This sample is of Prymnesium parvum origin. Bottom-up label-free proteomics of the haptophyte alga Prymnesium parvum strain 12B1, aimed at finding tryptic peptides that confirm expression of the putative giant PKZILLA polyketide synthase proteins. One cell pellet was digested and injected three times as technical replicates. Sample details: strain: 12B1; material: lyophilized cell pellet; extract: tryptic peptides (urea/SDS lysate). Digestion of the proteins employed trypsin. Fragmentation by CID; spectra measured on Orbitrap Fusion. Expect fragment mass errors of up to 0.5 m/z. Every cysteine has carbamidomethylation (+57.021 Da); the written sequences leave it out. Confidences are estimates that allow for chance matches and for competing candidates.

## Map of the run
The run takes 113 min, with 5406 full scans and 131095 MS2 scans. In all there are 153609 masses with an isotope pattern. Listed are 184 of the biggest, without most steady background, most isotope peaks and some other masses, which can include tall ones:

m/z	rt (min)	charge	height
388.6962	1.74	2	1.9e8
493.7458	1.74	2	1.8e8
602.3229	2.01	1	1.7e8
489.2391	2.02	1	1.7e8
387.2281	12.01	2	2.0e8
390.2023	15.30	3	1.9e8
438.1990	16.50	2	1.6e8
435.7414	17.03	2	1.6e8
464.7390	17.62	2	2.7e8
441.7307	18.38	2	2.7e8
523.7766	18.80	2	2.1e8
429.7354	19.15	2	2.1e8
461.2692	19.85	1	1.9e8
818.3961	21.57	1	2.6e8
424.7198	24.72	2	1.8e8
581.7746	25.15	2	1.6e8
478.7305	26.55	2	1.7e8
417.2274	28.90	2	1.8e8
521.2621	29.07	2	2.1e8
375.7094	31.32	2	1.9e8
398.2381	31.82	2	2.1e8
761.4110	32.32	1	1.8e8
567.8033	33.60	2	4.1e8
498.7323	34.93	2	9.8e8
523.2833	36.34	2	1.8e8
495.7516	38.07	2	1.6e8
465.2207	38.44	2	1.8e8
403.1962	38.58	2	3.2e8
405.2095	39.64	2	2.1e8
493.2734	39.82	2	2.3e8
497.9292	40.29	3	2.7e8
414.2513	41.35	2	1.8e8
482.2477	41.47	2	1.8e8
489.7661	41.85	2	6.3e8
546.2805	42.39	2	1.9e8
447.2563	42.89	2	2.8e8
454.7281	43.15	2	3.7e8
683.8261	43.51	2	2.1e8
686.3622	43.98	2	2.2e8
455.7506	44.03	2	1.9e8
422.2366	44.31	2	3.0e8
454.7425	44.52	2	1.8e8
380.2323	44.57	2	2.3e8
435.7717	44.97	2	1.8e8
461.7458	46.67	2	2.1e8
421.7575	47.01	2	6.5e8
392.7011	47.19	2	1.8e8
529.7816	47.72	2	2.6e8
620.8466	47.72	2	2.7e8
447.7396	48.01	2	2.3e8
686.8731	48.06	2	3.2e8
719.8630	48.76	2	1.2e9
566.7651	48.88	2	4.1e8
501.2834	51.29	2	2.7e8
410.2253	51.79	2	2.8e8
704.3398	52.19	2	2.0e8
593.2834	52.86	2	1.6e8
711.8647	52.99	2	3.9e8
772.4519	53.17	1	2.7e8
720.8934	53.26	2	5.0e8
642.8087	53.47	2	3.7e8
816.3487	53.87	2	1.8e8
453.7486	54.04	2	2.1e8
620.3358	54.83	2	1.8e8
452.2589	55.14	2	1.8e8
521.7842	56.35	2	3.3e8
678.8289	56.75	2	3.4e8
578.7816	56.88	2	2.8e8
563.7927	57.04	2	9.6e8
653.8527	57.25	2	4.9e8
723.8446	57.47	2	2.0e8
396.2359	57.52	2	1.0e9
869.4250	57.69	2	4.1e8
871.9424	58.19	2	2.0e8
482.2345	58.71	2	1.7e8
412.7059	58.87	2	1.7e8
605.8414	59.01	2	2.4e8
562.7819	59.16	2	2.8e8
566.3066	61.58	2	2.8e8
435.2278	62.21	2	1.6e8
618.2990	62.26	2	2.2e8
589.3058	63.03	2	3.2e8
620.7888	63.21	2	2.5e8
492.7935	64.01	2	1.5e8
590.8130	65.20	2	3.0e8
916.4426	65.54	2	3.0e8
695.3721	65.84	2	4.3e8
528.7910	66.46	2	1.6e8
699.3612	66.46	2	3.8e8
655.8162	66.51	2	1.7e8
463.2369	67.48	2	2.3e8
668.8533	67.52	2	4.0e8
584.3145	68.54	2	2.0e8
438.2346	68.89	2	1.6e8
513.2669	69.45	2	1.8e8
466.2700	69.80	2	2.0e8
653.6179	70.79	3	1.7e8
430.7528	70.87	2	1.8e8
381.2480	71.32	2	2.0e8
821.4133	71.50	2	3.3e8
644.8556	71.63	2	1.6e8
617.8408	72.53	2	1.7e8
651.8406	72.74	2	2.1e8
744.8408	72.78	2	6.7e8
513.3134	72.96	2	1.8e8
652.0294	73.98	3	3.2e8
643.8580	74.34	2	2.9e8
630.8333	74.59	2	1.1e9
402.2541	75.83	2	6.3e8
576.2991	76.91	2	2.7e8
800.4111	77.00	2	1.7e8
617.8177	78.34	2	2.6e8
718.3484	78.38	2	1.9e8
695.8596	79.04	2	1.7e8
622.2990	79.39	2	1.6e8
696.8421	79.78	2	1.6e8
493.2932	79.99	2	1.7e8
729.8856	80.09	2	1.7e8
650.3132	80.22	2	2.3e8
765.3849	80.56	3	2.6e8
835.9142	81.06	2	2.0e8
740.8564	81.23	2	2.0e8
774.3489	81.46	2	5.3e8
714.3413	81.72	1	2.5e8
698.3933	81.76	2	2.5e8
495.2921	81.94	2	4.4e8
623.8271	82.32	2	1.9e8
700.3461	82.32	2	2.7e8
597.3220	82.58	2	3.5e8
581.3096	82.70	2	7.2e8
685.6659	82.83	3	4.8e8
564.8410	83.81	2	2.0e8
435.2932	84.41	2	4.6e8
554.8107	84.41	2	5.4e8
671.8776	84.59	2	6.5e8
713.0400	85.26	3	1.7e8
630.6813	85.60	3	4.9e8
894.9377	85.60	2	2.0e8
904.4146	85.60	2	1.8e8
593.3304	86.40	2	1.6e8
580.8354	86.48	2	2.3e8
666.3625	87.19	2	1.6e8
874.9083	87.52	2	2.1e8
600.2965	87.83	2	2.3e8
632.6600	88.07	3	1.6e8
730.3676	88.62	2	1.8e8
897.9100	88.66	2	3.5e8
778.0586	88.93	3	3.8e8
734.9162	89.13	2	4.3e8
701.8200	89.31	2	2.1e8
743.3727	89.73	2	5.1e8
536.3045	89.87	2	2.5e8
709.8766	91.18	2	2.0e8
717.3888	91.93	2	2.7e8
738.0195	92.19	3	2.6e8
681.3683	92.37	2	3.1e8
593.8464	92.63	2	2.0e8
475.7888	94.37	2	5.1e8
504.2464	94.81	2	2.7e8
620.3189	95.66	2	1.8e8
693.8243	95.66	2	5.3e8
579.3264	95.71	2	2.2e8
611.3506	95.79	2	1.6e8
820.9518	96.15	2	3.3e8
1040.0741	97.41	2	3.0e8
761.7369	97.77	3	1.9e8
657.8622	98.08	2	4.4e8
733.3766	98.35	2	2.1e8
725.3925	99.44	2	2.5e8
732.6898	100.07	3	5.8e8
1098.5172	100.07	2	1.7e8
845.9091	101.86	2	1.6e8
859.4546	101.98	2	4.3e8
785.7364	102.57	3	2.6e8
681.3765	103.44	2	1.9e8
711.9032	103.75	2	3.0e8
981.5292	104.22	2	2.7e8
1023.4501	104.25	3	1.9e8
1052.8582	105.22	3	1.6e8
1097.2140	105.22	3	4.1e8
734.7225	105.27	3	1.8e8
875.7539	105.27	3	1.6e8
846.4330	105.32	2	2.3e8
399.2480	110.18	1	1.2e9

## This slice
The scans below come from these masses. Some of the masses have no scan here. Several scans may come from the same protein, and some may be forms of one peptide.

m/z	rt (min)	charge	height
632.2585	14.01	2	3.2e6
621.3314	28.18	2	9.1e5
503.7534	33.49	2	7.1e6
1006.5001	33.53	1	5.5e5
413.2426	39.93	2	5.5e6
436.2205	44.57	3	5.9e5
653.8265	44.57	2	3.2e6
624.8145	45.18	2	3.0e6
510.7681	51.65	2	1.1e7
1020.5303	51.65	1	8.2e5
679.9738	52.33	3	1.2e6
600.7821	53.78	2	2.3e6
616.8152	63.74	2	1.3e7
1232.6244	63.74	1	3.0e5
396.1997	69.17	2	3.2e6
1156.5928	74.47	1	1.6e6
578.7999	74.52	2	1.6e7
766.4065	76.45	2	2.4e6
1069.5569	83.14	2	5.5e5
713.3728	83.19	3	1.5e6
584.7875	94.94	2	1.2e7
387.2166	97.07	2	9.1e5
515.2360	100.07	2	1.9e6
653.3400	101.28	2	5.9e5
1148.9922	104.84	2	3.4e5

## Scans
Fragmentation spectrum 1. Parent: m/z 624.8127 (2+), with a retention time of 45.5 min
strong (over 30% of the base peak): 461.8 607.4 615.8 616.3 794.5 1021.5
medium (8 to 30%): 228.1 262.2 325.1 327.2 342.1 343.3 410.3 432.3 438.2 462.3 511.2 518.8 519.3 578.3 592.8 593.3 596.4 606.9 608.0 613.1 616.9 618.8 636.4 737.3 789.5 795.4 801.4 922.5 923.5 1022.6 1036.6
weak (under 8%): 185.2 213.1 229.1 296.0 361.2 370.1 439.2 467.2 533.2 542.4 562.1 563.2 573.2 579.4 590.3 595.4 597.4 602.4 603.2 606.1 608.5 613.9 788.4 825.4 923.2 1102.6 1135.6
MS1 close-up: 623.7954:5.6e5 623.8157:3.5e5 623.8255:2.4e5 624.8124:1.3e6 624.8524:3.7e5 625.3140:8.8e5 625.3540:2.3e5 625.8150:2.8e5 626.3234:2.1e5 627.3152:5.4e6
Labelled peaks:
- y2, 262.2
- y4, 432.3
- y6, 636.4
- y7, 737.3
- y8, 794.5
- y11, 1021.5
- y11++, 511.2
- y12, 1135.6
- b2, 228.1
- b4, 342.1
- b12, 1102.6
- b4-NH3, 325.1
- b5-NH3, 438.2
- b7-H2O, 595.4
- b7-NH3, 596.4
- prec-H2O++, 615.8
- b5-NH3 isotope, 439.2
- b7-NH3 isotope, 597.4
- y8 isotope, 795.4
- y11 isotope, 1022.6
Best match: LNGGLGTGM(ox)GLDK
Reliability: confident, 99%
Other possibilities: none

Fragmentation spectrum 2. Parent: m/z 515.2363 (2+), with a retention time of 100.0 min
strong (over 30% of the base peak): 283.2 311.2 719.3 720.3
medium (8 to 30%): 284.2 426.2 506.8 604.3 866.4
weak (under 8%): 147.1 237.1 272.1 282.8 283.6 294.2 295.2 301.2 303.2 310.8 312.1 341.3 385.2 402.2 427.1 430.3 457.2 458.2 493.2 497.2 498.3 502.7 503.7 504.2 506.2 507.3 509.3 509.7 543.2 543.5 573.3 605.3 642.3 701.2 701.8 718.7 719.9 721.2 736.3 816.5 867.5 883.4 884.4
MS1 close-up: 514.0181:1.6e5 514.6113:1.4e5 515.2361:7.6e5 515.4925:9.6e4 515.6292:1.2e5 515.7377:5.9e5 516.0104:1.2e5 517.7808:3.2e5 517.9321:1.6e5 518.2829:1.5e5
Labelled peaks:
- y2, 294.2
- y3, 457.2
- y4, 604.3
- y5, 719.3
- y6, 866.4
- b2, 311.2
- b3, 426.2
- b6, 883.4
- a2, 283.2
- prec-H2O++, 506.2
- b3 isotope, 427.1
- y3 isotope, 458.2
- y4 isotope, 605.3
- y6 isotope, 867.5
Best match: YFDFYFK
Reliability: confident, 99%
Other possibilities: none

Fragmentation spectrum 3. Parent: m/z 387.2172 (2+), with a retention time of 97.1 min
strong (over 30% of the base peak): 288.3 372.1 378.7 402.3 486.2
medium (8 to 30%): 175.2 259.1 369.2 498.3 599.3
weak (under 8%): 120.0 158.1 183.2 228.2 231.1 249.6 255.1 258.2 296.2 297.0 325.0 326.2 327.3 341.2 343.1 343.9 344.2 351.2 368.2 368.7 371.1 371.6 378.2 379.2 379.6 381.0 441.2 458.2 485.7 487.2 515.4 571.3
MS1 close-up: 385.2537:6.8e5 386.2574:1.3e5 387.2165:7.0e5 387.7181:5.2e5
Labelled peaks: none
Best match: unassigned

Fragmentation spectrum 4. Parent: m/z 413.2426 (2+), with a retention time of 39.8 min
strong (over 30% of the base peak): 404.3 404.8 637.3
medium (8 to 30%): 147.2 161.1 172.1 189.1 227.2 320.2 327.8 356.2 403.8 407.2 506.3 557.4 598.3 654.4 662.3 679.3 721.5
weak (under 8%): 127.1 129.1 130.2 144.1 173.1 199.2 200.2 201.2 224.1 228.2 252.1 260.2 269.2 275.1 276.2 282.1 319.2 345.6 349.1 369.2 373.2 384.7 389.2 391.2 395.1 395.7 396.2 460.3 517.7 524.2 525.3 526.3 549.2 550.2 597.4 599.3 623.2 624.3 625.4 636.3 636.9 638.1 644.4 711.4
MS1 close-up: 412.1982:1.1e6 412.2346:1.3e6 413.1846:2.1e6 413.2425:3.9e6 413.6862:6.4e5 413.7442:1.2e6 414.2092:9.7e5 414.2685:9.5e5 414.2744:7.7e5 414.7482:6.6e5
Labelled peaks:
- y1, 147.2
- y2, 260.2
- y3, 373.2
- y4, 460.3
- y5, 557.4
- y6, 654.4
- y6++, 327.8
- y7, 711.4
- b2, 172.1
- b3, 269.2
- b7, 679.3
- y1-H2O, 129.1
- y1-NH3, 130.2
- y6-H2O, 636.3
- b3-NH3, 252.1
- b4-NH3, 349.1
- b6-NH3, 549.2
- b7-NH3, 662.3
- a2, 144.1
- y7++ or y3-NH3, 356.2
- prec-H2O++, 404.3
Best match: NGPPSLIK
Reliability: confident, 99%
Other possibilities: none

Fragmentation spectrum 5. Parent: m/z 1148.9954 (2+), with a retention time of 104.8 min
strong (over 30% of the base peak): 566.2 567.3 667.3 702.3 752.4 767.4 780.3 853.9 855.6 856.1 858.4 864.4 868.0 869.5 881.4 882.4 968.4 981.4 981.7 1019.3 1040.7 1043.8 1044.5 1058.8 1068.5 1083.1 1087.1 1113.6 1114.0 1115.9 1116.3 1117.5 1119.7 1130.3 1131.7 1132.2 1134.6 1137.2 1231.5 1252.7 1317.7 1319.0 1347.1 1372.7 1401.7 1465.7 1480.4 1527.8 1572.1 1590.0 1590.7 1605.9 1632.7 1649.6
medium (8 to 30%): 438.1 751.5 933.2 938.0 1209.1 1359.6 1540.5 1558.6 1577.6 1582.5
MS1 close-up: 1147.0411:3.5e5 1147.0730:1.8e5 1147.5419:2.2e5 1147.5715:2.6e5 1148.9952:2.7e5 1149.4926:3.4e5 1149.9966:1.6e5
Labelled peaks:
- y4, 566.2
- y5, 667.3
- y7, 881.4
- y8, 1044.5
- y11, 1317.7
- y13, 1577.6
Best match: TTADM(ox)LALM(ox)SDAYDVTEDFR
Reliability: probable, 90%
Other possibilities: none

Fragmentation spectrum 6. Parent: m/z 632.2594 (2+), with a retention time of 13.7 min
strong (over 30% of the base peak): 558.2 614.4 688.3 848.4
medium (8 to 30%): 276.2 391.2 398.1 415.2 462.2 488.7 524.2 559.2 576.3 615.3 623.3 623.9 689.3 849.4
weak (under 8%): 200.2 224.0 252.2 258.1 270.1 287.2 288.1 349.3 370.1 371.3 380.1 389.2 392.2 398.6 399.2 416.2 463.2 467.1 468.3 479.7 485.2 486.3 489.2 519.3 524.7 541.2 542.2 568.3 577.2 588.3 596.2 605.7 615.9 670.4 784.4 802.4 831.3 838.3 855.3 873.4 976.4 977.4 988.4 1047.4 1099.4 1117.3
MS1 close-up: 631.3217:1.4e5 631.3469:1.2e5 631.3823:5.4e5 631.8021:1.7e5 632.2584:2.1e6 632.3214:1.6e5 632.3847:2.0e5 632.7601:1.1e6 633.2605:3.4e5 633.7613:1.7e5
Labelled peaks:
- y2, 276.2
- y3, 391.2
- y4, 462.2
- y6, 688.3
- y7, 848.4
- y8, 976.4
- y8++, 488.7
- y9, 1047.4
- y9++, 524.2
- b5, 576.3
- b7, 802.4
- b8, 873.4
- b9, 988.4
- y2-H2O, 258.1
- y6-H2O, 670.4
- y7-NH3, 831.3
- b3-H2O, 270.1
- b4-H2O, 398.1
- b5-H2O, 558.2
- b7-H2O, 784.4
- b8-H2O, 855.3
- b10-H2O, 1099.4
- prec-H2O++, 623.3
- y3 isotope, 392.2
- y4 isotope, 463.2
- b5 isotope, 577.2
- y6 isotope, 689.3
- y7 isotope, 849.4
- y8 isotope, 977.4
Best match: ESAQCPEADEK
Reliability: confident, 99%
Other possibilities: none

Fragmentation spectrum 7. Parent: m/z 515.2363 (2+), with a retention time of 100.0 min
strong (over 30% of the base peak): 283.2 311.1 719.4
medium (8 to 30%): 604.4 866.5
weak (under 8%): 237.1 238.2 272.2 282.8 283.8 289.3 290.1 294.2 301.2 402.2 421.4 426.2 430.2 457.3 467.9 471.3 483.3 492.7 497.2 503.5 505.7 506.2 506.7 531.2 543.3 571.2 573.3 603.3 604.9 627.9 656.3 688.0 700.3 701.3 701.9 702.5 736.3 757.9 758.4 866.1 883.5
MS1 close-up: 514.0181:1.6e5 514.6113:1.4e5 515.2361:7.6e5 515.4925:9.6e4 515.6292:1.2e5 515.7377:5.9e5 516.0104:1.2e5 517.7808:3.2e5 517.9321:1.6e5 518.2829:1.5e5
The same precursor as scan 2 and at about the same time. Shared peaks include that scan's b2, b3, y2, y3, y4, y5 and y6.
Labelled peaks:
- y2, 294.2
- y3, 457.3
- y4, 604.4
- y5, 719.4
- y6, 866.5
- b2, 311.1
- b3, 426.2
- y5-H2O, 701.3
- a2, 283.2
- prec-H2O++, 506.2
Best match: YFDFYFK
Reliability: confident, 99%
Other possibilities: none

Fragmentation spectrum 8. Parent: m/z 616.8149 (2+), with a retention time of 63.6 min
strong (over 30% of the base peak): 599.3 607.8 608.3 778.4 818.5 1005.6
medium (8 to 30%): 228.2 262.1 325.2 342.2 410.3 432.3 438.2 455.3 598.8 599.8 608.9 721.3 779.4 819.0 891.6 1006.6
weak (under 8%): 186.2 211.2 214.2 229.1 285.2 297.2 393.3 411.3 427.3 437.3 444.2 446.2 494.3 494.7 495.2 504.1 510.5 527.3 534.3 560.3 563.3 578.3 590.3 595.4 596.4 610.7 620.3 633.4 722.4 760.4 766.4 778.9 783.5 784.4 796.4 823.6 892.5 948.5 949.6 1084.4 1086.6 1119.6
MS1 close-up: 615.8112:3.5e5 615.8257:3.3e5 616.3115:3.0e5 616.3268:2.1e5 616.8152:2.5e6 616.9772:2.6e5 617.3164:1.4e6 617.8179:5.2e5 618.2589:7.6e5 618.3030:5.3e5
Against scan 1, this peptide measures about 16.00 Da lighter. Shared peaks include that scan's b2, b4, y2 and y4. Moved by the same mass: that scan's b12 to 1086.6, y6 to 620.3, y7 to 721.3, y8 to 778.4, y11 to 1005.6.
Labelled peaks:
- y2, 262.1
- y4, 432.3
- y5, 563.3
- y6, 620.3
- y7, 721.3
- y8, 778.4
- y9, 891.6
- y9++, 446.2
- y10, 948.5
- y11, 1005.6
- y12, 1119.6
- y12++, 560.3
- b2, 228.2
- b3, 285.2
- b4, 342.2
- b5, 455.3
- b12, 1086.6
- y8-H2O, 760.4
- b2-NH3, 211.2
- b4-NH3, 325.2
- b5-H2O, 437.3
- b5-NH3, 438.2
- b6-H2O, 494.3
- b7-H2O, 595.4
- b7-NH3, 596.4
- b9-H2O, 783.5
- b9-NH3, 784.4
- a5, 427.3
- prec-H2O++, 607.8
- y7 isotope, 722.4
- y9 isotope, 892.5
- y10 isotope, 949.6
- y11 isotope, 1006.6
Best match: LNGGLGTGMGLDK
Reliability: confident, 99%
Other possibilities: none

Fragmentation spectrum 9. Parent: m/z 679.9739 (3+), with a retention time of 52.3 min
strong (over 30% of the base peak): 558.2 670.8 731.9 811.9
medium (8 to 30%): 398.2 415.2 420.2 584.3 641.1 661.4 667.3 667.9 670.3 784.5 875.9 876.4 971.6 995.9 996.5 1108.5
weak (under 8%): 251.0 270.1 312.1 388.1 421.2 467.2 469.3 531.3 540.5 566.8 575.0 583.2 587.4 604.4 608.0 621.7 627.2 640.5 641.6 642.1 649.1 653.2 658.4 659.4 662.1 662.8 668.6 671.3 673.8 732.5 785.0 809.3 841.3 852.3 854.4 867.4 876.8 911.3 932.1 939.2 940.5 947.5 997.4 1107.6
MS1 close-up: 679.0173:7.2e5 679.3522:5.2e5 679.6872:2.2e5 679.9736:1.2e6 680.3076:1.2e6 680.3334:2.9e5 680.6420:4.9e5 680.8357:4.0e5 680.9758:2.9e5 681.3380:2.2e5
Labelled peaks:
- y13++, 731.9
- y14++, 811.9
- y15++, 876.4
- y15+++, 584.3
- b3-H2O, 270.1
- b4-H2O, 398.2
- b5-H2O or y5-NH3, 558.2
Best match: ESAQCPEADEKAFQNVSK
Reliability: probable, 90%
Other possibilities: none

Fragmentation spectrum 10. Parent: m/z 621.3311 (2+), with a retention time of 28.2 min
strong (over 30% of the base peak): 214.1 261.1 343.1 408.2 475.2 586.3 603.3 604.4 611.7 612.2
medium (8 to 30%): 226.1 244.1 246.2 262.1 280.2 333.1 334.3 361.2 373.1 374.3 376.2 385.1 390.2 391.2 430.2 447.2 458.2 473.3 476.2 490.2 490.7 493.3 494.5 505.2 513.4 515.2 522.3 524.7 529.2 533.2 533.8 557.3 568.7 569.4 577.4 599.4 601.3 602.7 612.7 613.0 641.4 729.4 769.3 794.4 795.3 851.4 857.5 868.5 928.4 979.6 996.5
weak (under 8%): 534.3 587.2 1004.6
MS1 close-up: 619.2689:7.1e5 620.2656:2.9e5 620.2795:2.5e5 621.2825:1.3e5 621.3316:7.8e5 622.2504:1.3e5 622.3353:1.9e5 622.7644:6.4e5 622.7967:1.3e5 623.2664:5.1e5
Labelled peaks:
- y2, 246.2
- y3, 374.3
- y4, 473.3
- y5, 601.3
- y6, 729.4
- y7, 857.5
- y8, 928.4
- y10++, 586.3
- b4, 385.1
- b5, 513.4
- b6, 641.4
- b7, 769.3
- b8, 868.5
- b9, 996.5
- b8-NH3, 851.4
- prec-H2O++, 612.2
Best match: ALEAQQQVQAR
Reliability: confident, 99%
Other possibilities: none

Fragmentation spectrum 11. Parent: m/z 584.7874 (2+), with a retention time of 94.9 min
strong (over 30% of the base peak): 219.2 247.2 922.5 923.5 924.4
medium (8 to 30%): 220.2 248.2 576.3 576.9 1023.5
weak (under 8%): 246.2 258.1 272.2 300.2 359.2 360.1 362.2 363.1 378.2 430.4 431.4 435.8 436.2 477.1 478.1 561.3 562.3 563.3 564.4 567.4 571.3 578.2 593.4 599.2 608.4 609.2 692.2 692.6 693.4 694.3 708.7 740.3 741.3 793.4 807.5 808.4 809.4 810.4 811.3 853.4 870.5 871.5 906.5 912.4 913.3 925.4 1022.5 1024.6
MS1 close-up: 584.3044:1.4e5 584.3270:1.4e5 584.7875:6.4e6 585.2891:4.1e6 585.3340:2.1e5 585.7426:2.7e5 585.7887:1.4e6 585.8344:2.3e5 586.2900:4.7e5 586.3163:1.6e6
Labelled peaks:
- y2, 246.2
- y3, 359.2
- y4, 430.4
- y5, 561.3
- y7, 807.5
- y8, 922.5
- b2, 247.2
- b3, 362.2
- b4, 477.1
- b5, 608.4
- b8, 923.5
- b9, 1022.5
- a2, 219.2
- y3 isotope, 360.1
- b3 isotope, 363.1
- b8 isotope, 924.4
Best match: FVDDMMALVK
Reliability: confident, 99%
Other possibilities: none

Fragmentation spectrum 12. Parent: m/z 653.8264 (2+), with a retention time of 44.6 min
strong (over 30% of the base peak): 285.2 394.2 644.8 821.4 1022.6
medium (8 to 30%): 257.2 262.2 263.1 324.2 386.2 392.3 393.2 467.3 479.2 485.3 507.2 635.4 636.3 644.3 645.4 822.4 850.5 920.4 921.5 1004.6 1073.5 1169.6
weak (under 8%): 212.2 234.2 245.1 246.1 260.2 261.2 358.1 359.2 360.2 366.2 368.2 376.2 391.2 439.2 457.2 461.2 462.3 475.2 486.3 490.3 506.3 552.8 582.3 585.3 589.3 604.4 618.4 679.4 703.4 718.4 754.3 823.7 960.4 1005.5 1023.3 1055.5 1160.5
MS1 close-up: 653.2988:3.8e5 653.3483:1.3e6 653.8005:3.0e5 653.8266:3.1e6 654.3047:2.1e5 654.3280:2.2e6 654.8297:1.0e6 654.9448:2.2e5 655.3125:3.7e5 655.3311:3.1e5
Labelled peaks:
- y2, 234.2
- y5, 475.2
- y6, 589.3
- y7, 703.4
- y8, 850.5
- y9, 921.5
- y10, 1022.6
- y11, 1169.6
- y11++, 585.3
- b2, 285.2
- b3, 386.2
- b4, 457.2
- b5, 604.4
- b6, 718.4
- b9, 960.4
- b10, 1073.5
- b11, 1160.5
- y10-H2O, 1004.6
- b3-H2O, 368.2
- b4-H2O, 439.2
- b10-H2O, 1055.5
- a2, 257.2
- a3, 358.1
- prec-H2O++, 644.8
Best match: HFTAFNNGAISK
Reliability: confident, 99%
Other possibilities: none

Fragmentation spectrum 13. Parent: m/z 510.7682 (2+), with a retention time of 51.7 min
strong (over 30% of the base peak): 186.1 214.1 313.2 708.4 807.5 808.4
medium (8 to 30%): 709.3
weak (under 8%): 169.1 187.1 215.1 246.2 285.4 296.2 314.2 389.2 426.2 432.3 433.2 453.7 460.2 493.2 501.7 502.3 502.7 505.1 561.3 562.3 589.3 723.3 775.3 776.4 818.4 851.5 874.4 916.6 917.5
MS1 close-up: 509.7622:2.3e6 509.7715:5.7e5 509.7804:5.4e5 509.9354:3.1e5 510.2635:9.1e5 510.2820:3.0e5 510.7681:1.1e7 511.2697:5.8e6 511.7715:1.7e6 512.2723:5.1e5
Labelled peaks:
- y2, 246.2
- y6, 708.4
- y7, 807.5
- b2, 214.1
- b3, 313.2
- b4, 460.2
- b5, 589.3
- b7, 775.3
- b8, 874.4
- b3-NH3, 296.2
- a2, 186.1
- prec-H2O++, 501.7
- y6 isotope, 709.3
- y7 isotope, 808.4
Best match: NVVFEGEVK
Reliability: confident, 99%
Other possibilities: none

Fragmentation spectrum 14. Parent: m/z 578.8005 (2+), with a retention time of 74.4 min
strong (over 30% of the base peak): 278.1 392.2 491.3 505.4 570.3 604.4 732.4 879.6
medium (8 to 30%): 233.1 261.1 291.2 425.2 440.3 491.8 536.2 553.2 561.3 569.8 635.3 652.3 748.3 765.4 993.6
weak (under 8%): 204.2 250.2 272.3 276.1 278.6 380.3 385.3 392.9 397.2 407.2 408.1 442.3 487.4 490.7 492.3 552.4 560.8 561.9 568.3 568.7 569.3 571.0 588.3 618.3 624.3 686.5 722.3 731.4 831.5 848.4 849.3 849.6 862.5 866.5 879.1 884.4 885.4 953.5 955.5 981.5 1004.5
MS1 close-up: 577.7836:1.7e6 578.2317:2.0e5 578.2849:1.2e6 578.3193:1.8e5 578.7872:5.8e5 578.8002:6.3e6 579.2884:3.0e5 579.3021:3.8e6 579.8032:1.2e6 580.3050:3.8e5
Labelled peaks:
- y2, 204.2
- y3, 291.2
- y4, 392.2
- y5, 505.4
- y6, 604.4
- y7, 732.4
- y8, 879.6
- y8++, 440.3
- y9, 993.6
- b2, 278.1
- b3, 425.2
- b4, 553.2
- b5, 652.3
- b6, 765.4
- b7, 866.5
- b8, 953.5
- b2-NH3, 261.1
- b4-NH3, 536.2
- b5-NH3, 635.3
- b6-NH3, 748.3
- b7-H2O, 848.4
- a2, 250.2
- a3, 397.2
- prec-H2O++, 570.3
- b7-H2O isotope, 849.3
Best match: YNFQVLTSGK
Reliability: confident, 99%
Other possibilities: none

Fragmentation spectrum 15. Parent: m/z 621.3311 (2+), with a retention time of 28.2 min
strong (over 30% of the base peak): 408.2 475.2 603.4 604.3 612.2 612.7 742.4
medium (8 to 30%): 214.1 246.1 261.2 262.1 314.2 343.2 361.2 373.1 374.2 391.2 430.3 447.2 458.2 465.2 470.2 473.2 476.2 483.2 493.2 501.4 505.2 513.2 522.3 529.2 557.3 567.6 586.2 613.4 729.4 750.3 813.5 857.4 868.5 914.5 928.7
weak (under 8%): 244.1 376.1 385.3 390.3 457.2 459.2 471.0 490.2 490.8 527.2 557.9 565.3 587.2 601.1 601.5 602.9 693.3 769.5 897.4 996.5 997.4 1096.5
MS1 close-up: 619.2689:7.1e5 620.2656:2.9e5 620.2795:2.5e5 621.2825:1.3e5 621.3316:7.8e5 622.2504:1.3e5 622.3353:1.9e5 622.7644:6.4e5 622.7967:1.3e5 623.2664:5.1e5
The same precursor as scan 10 and at about the same time. Recurring here: scan 10's b8, b9, y2, y3, y4, y6, y7 and y8.
Labelled peaks:
- y2, 246.1
- y3, 374.2
- y4, 473.2
- y6, 729.4
- y7, 857.4
- y8, 928.7
- y9++, 529.2
- b3, 314.2
- b4, 385.3
- b5, 513.2
- b7, 769.5
- b8, 868.5
- b9, 996.5
- prec-H2O++, 612.7
Best match: ALEAQQQVQAR
Reliability: confident, 99%
Other possibilities: none

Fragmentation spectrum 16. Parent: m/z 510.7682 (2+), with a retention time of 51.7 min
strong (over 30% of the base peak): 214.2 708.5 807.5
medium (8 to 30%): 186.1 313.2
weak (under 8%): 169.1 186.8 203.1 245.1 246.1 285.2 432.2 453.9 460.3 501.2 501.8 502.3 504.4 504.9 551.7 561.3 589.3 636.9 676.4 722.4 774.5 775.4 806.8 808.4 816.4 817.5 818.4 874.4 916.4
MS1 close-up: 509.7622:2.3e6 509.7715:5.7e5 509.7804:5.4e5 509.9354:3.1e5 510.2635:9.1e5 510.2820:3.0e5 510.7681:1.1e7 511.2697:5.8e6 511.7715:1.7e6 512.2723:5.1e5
The same precursor as scan 13 and at about the same time. The peaks in common include scan 13's b2, b3, b5, b7, b8, y6 and y7.
Labelled peaks:
- y6, 708.5
- y7, 807.5
- b2, 214.2
- b3, 313.2
- b5, 589.3
- b7, 775.4
- b8, 874.4
- a2, 186.1
- prec-H2O++, 501.8
- y7 isotope, 808.4
Best match: NVVFEGEVK
Reliability: confident, 99%
Other possibilities: none

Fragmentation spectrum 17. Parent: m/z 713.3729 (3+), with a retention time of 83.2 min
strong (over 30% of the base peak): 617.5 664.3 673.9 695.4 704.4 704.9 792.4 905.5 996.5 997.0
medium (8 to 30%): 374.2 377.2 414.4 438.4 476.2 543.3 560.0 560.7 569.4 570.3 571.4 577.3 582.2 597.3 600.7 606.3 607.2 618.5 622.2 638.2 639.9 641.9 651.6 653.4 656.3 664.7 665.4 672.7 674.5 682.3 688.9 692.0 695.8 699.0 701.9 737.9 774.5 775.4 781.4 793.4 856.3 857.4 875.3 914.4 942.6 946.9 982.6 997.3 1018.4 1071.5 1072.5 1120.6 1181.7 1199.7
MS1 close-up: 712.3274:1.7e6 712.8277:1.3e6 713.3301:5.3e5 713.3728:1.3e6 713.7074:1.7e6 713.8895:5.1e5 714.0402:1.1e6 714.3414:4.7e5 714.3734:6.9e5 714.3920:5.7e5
Labelled peaks:
- y3, 377.2
- y4, 476.2
- y5, 577.3
- y6, 664.3
- y7, 792.4
- y8, 905.5
- y12++, 638.2
- b10, 1120.6
- b10++, 560.7
- b11++, 617.5
- b12++, 673.9
- b13++, 737.9
- b14++, 781.4
- b17++, 946.9
- b18++, 996.5
- y7 isotope, 793.4
Best match: YSDLKQENAALLQSTVMVK
Reliability: confident, 99%
Other possibilities: none

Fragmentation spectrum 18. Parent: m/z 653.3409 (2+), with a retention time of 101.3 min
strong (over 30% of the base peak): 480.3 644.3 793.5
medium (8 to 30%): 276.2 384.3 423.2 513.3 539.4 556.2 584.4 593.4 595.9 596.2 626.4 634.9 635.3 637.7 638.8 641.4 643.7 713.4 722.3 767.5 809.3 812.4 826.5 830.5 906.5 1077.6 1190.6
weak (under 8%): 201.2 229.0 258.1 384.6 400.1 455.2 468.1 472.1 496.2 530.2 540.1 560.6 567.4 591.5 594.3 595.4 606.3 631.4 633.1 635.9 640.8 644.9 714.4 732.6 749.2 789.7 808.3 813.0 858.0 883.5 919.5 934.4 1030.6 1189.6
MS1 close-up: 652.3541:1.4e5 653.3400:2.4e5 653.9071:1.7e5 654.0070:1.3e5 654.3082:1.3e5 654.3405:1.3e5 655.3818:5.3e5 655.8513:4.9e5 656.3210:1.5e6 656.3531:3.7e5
Labelled peaks:
- y2, 276.2
- y3, 423.2
- y4, 480.3
- y5, 593.4
- y6, 722.3
- y7, 793.5
- y8, 906.5
- y10, 1077.6
- y10++, 539.4
- y11, 1190.6
- y11++, 595.9
- b2, 229.0
- b4, 400.1
- b5, 513.3
- b6, 584.4
- b7, 713.4
- b8, 826.5
- b9, 883.5
- b10, 1030.6
- b5-NH3, 496.2
- b6-NH3, 567.4
- b8-NH3, 809.3
- a2, 201.2
- prec-H2O++, 644.3
- y5 isotope, 594.3
Best match: DIGNLAELGFTR
Reliability: confident, 99%
Other possibilities: none

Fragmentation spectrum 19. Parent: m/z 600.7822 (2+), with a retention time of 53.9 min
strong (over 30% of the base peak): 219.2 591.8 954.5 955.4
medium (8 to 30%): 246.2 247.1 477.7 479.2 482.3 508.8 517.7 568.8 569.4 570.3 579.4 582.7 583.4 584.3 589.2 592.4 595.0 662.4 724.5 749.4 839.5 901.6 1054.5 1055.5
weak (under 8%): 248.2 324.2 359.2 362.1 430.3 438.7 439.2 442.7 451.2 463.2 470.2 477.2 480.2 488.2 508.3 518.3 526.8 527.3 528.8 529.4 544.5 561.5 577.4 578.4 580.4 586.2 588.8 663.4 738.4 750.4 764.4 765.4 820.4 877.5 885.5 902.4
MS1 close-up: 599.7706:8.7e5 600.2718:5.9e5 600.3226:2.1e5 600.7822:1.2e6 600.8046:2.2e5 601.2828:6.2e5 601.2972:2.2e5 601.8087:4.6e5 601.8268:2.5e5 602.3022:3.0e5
Against scan 11, the neutral mass is about 31.99 Da heavier. The peaks in common include that scan's b2, b3, b4, y2, y3 and y4. Moved by the same mass: that scan's b9 to 1054.5, y7 to 839.5, y8 to 954.5.
Labelled peaks:
- y2, 246.2
- y3, 359.2
- y4, 430.3
- y5, 577.4
- y6, 724.5
- y7, 839.5
- y8, 954.5
- y8++, 477.7
- y9++, 527.3
- b2, 247.1
- b3, 362.1
- b4, 477.2
- b9, 1054.5
- a2, 219.2
- prec-H2O++, 591.8
- b9 isotope, 1055.5
Best match: FVDDM(ox)M(ox)ALVK
Reliability: confident, 99%
Other possibilities: none

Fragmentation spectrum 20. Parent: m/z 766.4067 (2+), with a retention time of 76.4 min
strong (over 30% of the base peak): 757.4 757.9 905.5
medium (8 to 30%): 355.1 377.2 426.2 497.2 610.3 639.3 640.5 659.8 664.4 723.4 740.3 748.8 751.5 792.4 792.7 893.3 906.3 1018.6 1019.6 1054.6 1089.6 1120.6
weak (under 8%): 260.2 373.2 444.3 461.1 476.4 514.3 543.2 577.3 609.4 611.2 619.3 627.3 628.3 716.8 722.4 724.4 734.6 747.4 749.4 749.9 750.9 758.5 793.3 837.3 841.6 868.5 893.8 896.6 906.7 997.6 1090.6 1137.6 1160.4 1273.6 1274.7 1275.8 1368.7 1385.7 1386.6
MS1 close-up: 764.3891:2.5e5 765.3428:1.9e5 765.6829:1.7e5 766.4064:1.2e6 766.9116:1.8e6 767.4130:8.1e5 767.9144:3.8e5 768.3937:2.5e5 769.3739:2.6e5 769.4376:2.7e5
Against scan 17, this peptide measures about 606.30 Da lighter. Shared peaks include scan 17's y3, y4, y5, y6, y7 and y8. Shifted by that mass: scan 17's b10 to 514.3 (b5 here).
Labelled peaks:
- y3, 377.2
- y4, 476.4
- y5, 577.3
- y6, 664.4
- y7, 792.4
- y8, 905.5
- y9, 1018.6
- y10, 1089.6
- b5, 514.3
- b6, 627.3
- b7, 740.3
- b8, 868.5
- b3-NH3, 355.1
- b4-NH3, 426.2
- b5-NH3, 497.2
- b6-H2O, 609.4
- b6-NH3, 610.3
- b7-H2O, 722.4
- b7-NH3, 723.4
- b11-H2O, 1137.6
- b13-NH3, 1368.7
- prec-H2O++, 757.4
- b6-NH3 isotope, 611.2
- b6 isotope, 628.3
- b7-NH3 isotope, 724.4
- y8 isotope, 906.3
- y9 isotope, 1019.6
- y10 isotope, 1090.6
Best match: QENAALLQSTVMVK
Reliability: confident, 99%
Other possibilities: none

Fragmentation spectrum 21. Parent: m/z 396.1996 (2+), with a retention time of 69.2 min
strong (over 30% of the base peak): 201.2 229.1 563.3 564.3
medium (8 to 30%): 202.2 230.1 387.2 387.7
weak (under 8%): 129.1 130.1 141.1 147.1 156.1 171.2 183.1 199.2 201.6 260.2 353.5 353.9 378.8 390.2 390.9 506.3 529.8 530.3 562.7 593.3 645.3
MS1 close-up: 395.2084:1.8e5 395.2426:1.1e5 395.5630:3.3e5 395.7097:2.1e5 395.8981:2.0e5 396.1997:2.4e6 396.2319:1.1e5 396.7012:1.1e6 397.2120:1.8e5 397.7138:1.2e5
Labelled peaks:
- y5, 563.3
- b2, 229.1
- b6, 645.3
- a2, 201.2
- prec-H2O++, 387.2
Best match: DIGDMLK
Reliability: probable, 90%
Other possibilities: none

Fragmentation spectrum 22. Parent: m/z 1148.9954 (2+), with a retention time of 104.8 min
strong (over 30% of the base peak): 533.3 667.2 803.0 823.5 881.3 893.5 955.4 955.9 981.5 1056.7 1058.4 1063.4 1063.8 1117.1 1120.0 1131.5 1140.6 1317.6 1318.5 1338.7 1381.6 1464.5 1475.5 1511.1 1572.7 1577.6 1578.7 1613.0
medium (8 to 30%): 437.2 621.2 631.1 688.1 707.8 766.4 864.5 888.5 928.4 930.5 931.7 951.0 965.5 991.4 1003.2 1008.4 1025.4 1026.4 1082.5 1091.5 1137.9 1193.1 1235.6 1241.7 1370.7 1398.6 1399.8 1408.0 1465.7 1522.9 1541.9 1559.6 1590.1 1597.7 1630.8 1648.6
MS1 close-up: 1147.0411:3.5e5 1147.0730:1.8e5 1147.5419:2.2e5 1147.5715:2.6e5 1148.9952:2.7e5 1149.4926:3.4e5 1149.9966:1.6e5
Same precursor as scan 5 and at about the same time. The peaks in common include that scan's y5, y7, y11 and y13.
Labelled peaks:
- y3, 437.2
- y5, 667.2
- y6, 766.4
- y7, 881.3
- y11, 1317.6
- y12, 1464.5
- y13, 1577.6
- y14, 1648.6
- y16++, 955.4
- y8-H2O, 1026.4
- y13-H2O, 1559.6
- b6-H2O, 631.1
- b12-H2O, 1235.6
- b13-H2O, 1398.6
- a6, 621.2
- y11 isotope, 1318.5
- b13-H2O isotope, 1399.8
- y13 isotope, 1578.7
Best match: TTADM(ox)LALM(ox)SDAYDVTEDFR
Reliability: probable, 90%
Other possibilities: none

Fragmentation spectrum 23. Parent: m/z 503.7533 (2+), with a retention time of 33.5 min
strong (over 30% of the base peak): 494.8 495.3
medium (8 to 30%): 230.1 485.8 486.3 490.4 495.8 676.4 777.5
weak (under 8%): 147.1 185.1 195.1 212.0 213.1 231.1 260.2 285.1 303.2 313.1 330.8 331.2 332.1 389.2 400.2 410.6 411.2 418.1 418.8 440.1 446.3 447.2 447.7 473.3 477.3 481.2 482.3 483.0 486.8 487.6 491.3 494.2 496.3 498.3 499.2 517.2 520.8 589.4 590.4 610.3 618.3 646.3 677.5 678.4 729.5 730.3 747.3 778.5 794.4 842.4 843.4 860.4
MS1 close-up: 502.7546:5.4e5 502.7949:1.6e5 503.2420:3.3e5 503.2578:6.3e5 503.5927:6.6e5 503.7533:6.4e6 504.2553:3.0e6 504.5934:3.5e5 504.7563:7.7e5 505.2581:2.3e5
Labelled peaks:
- y2, 260.2
- y3, 389.2
- y4, 490.4
- y5, 589.4
- y6, 676.4
- y7, 777.5
- b2, 230.1
- b3, 331.2
- b4, 418.1
- b2-H2O, 212.0
- b2-NH3, 213.1
- b4-H2O, 400.2
- prec-H2O++, 494.8
- y4 isotope, 491.3
- y6 isotope, 677.5
- y7 isotope, 778.5
Best match: DNTSVTELK
Reliability: confident, 99%
Other possibilities: none

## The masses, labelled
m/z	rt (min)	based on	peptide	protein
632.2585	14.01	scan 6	ESAQCPEADEK	UTP--glucose-1-phosphate uridylyltransferase (A0AB34IXM8)
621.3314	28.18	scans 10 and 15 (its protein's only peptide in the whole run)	ALEAQQQVQAR	RanBP2-type domain-containing protein (A0AB34K8V6) (rests on one peptide)
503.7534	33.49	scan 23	DNTSVTELK	Uncharacterized protein (A0AB34KC29)
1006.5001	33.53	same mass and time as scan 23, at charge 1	DNTSVTELK	Uncharacterized protein (A0AB34KC29)
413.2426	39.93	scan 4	NGPPSLIK	UTP--glucose-1-phosphate uridylyltransferase (A0AB34IXM8)
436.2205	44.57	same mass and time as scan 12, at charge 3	HFTAFNNGAISK	Uncharacterized protein (A0AB34KC29)
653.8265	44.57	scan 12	HFTAFNNGAISK	Uncharacterized protein (A0AB34KC29)
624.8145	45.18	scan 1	LNGGLGTGM(ox)GLDK	UTP--glucose-1-phosphate uridylyltransferase (A0AB34IXM8)
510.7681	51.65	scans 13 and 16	NVVFEGEVK	UTP--glucose-1-phosphate uridylyltransferase (A0AB34IXM8)
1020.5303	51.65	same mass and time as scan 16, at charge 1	NVVFEGEVK	UTP--glucose-1-phosphate uridylyltransferase (A0AB34IXM8)
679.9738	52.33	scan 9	ESAQCPEADEKAFQNVSK	UTP--glucose-1-phosphate uridylyltransferase (A0AB34IXM8)
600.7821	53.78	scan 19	FVDDM(ox)M(ox)ALVK	UTP--glucose-1-phosphate uridylyltransferase (A0AB34IXM8)
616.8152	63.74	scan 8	LNGGLGTGMGLDK	UTP--glucose-1-phosphate uridylyltransferase (A0AB34IXM8)
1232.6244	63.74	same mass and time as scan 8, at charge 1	LNGGLGTGMGLDK	UTP--glucose-1-phosphate uridylyltransferase (A0AB34IXM8)
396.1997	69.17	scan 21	DIGDMLK	Uncharacterized protein (A0AB34KC29)
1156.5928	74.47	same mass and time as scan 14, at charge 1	YNFQVLTSGK	UTP--glucose-1-phosphate uridylyltransferase (A0AB34IXM8)
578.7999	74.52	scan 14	YNFQVLTSGK	UTP--glucose-1-phosphate uridylyltransferase (A0AB34IXM8)
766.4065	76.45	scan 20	QENAALLQSTVMVK	UTP--glucose-1-phosphate uridylyltransferase (A0AB34IXM8)
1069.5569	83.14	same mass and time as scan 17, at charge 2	YSDLKQENAALLQSTVMVK	UTP--glucose-1-phosphate uridylyltransferase (A0AB34IXM8)
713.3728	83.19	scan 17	YSDLKQENAALLQSTVMVK	UTP--glucose-1-phosphate uridylyltransferase (A0AB34IXM8)
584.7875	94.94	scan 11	FVDDMMALVK	UTP--glucose-1-phosphate uridylyltransferase (A0AB34IXM8)
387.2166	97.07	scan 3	unknown	-
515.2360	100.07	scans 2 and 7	YFDFYFK	Uncharacterized protein (A0AB34KC29)
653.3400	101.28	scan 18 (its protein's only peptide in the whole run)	DIGNLAELGFTR	Uncharacterized protein (A0AB34IKT8) (rests on one peptide)
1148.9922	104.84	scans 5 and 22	TTADM(ox)LALM(ox)SDAYDVTEDFR	UTP--glucose-1-phosphate uridylyltransferase (A0AB34IXM8)

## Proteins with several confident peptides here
- Scans 1, 4, 5, 6, 8, 9, 11, 13, 14, 16, 17, 19, 20 and 22: 10 peptides of UTP--glucose-1-phosphate uridylyltransferase (AB1Y20_007697, A0AB34IXM8). These scans cover residues 48-57, 75-106, 283-300, 380-399, 421-438 and 453-461 of its 484 residues.
- Scans 2, 7, 12, 21 and 23: 4 peptides of Uncharacterized protein (AB1Y20_001583, A0AB34KC29). These scans cover residues 23-29, 85-93, 166-172 and 207-218 of its 229 residues.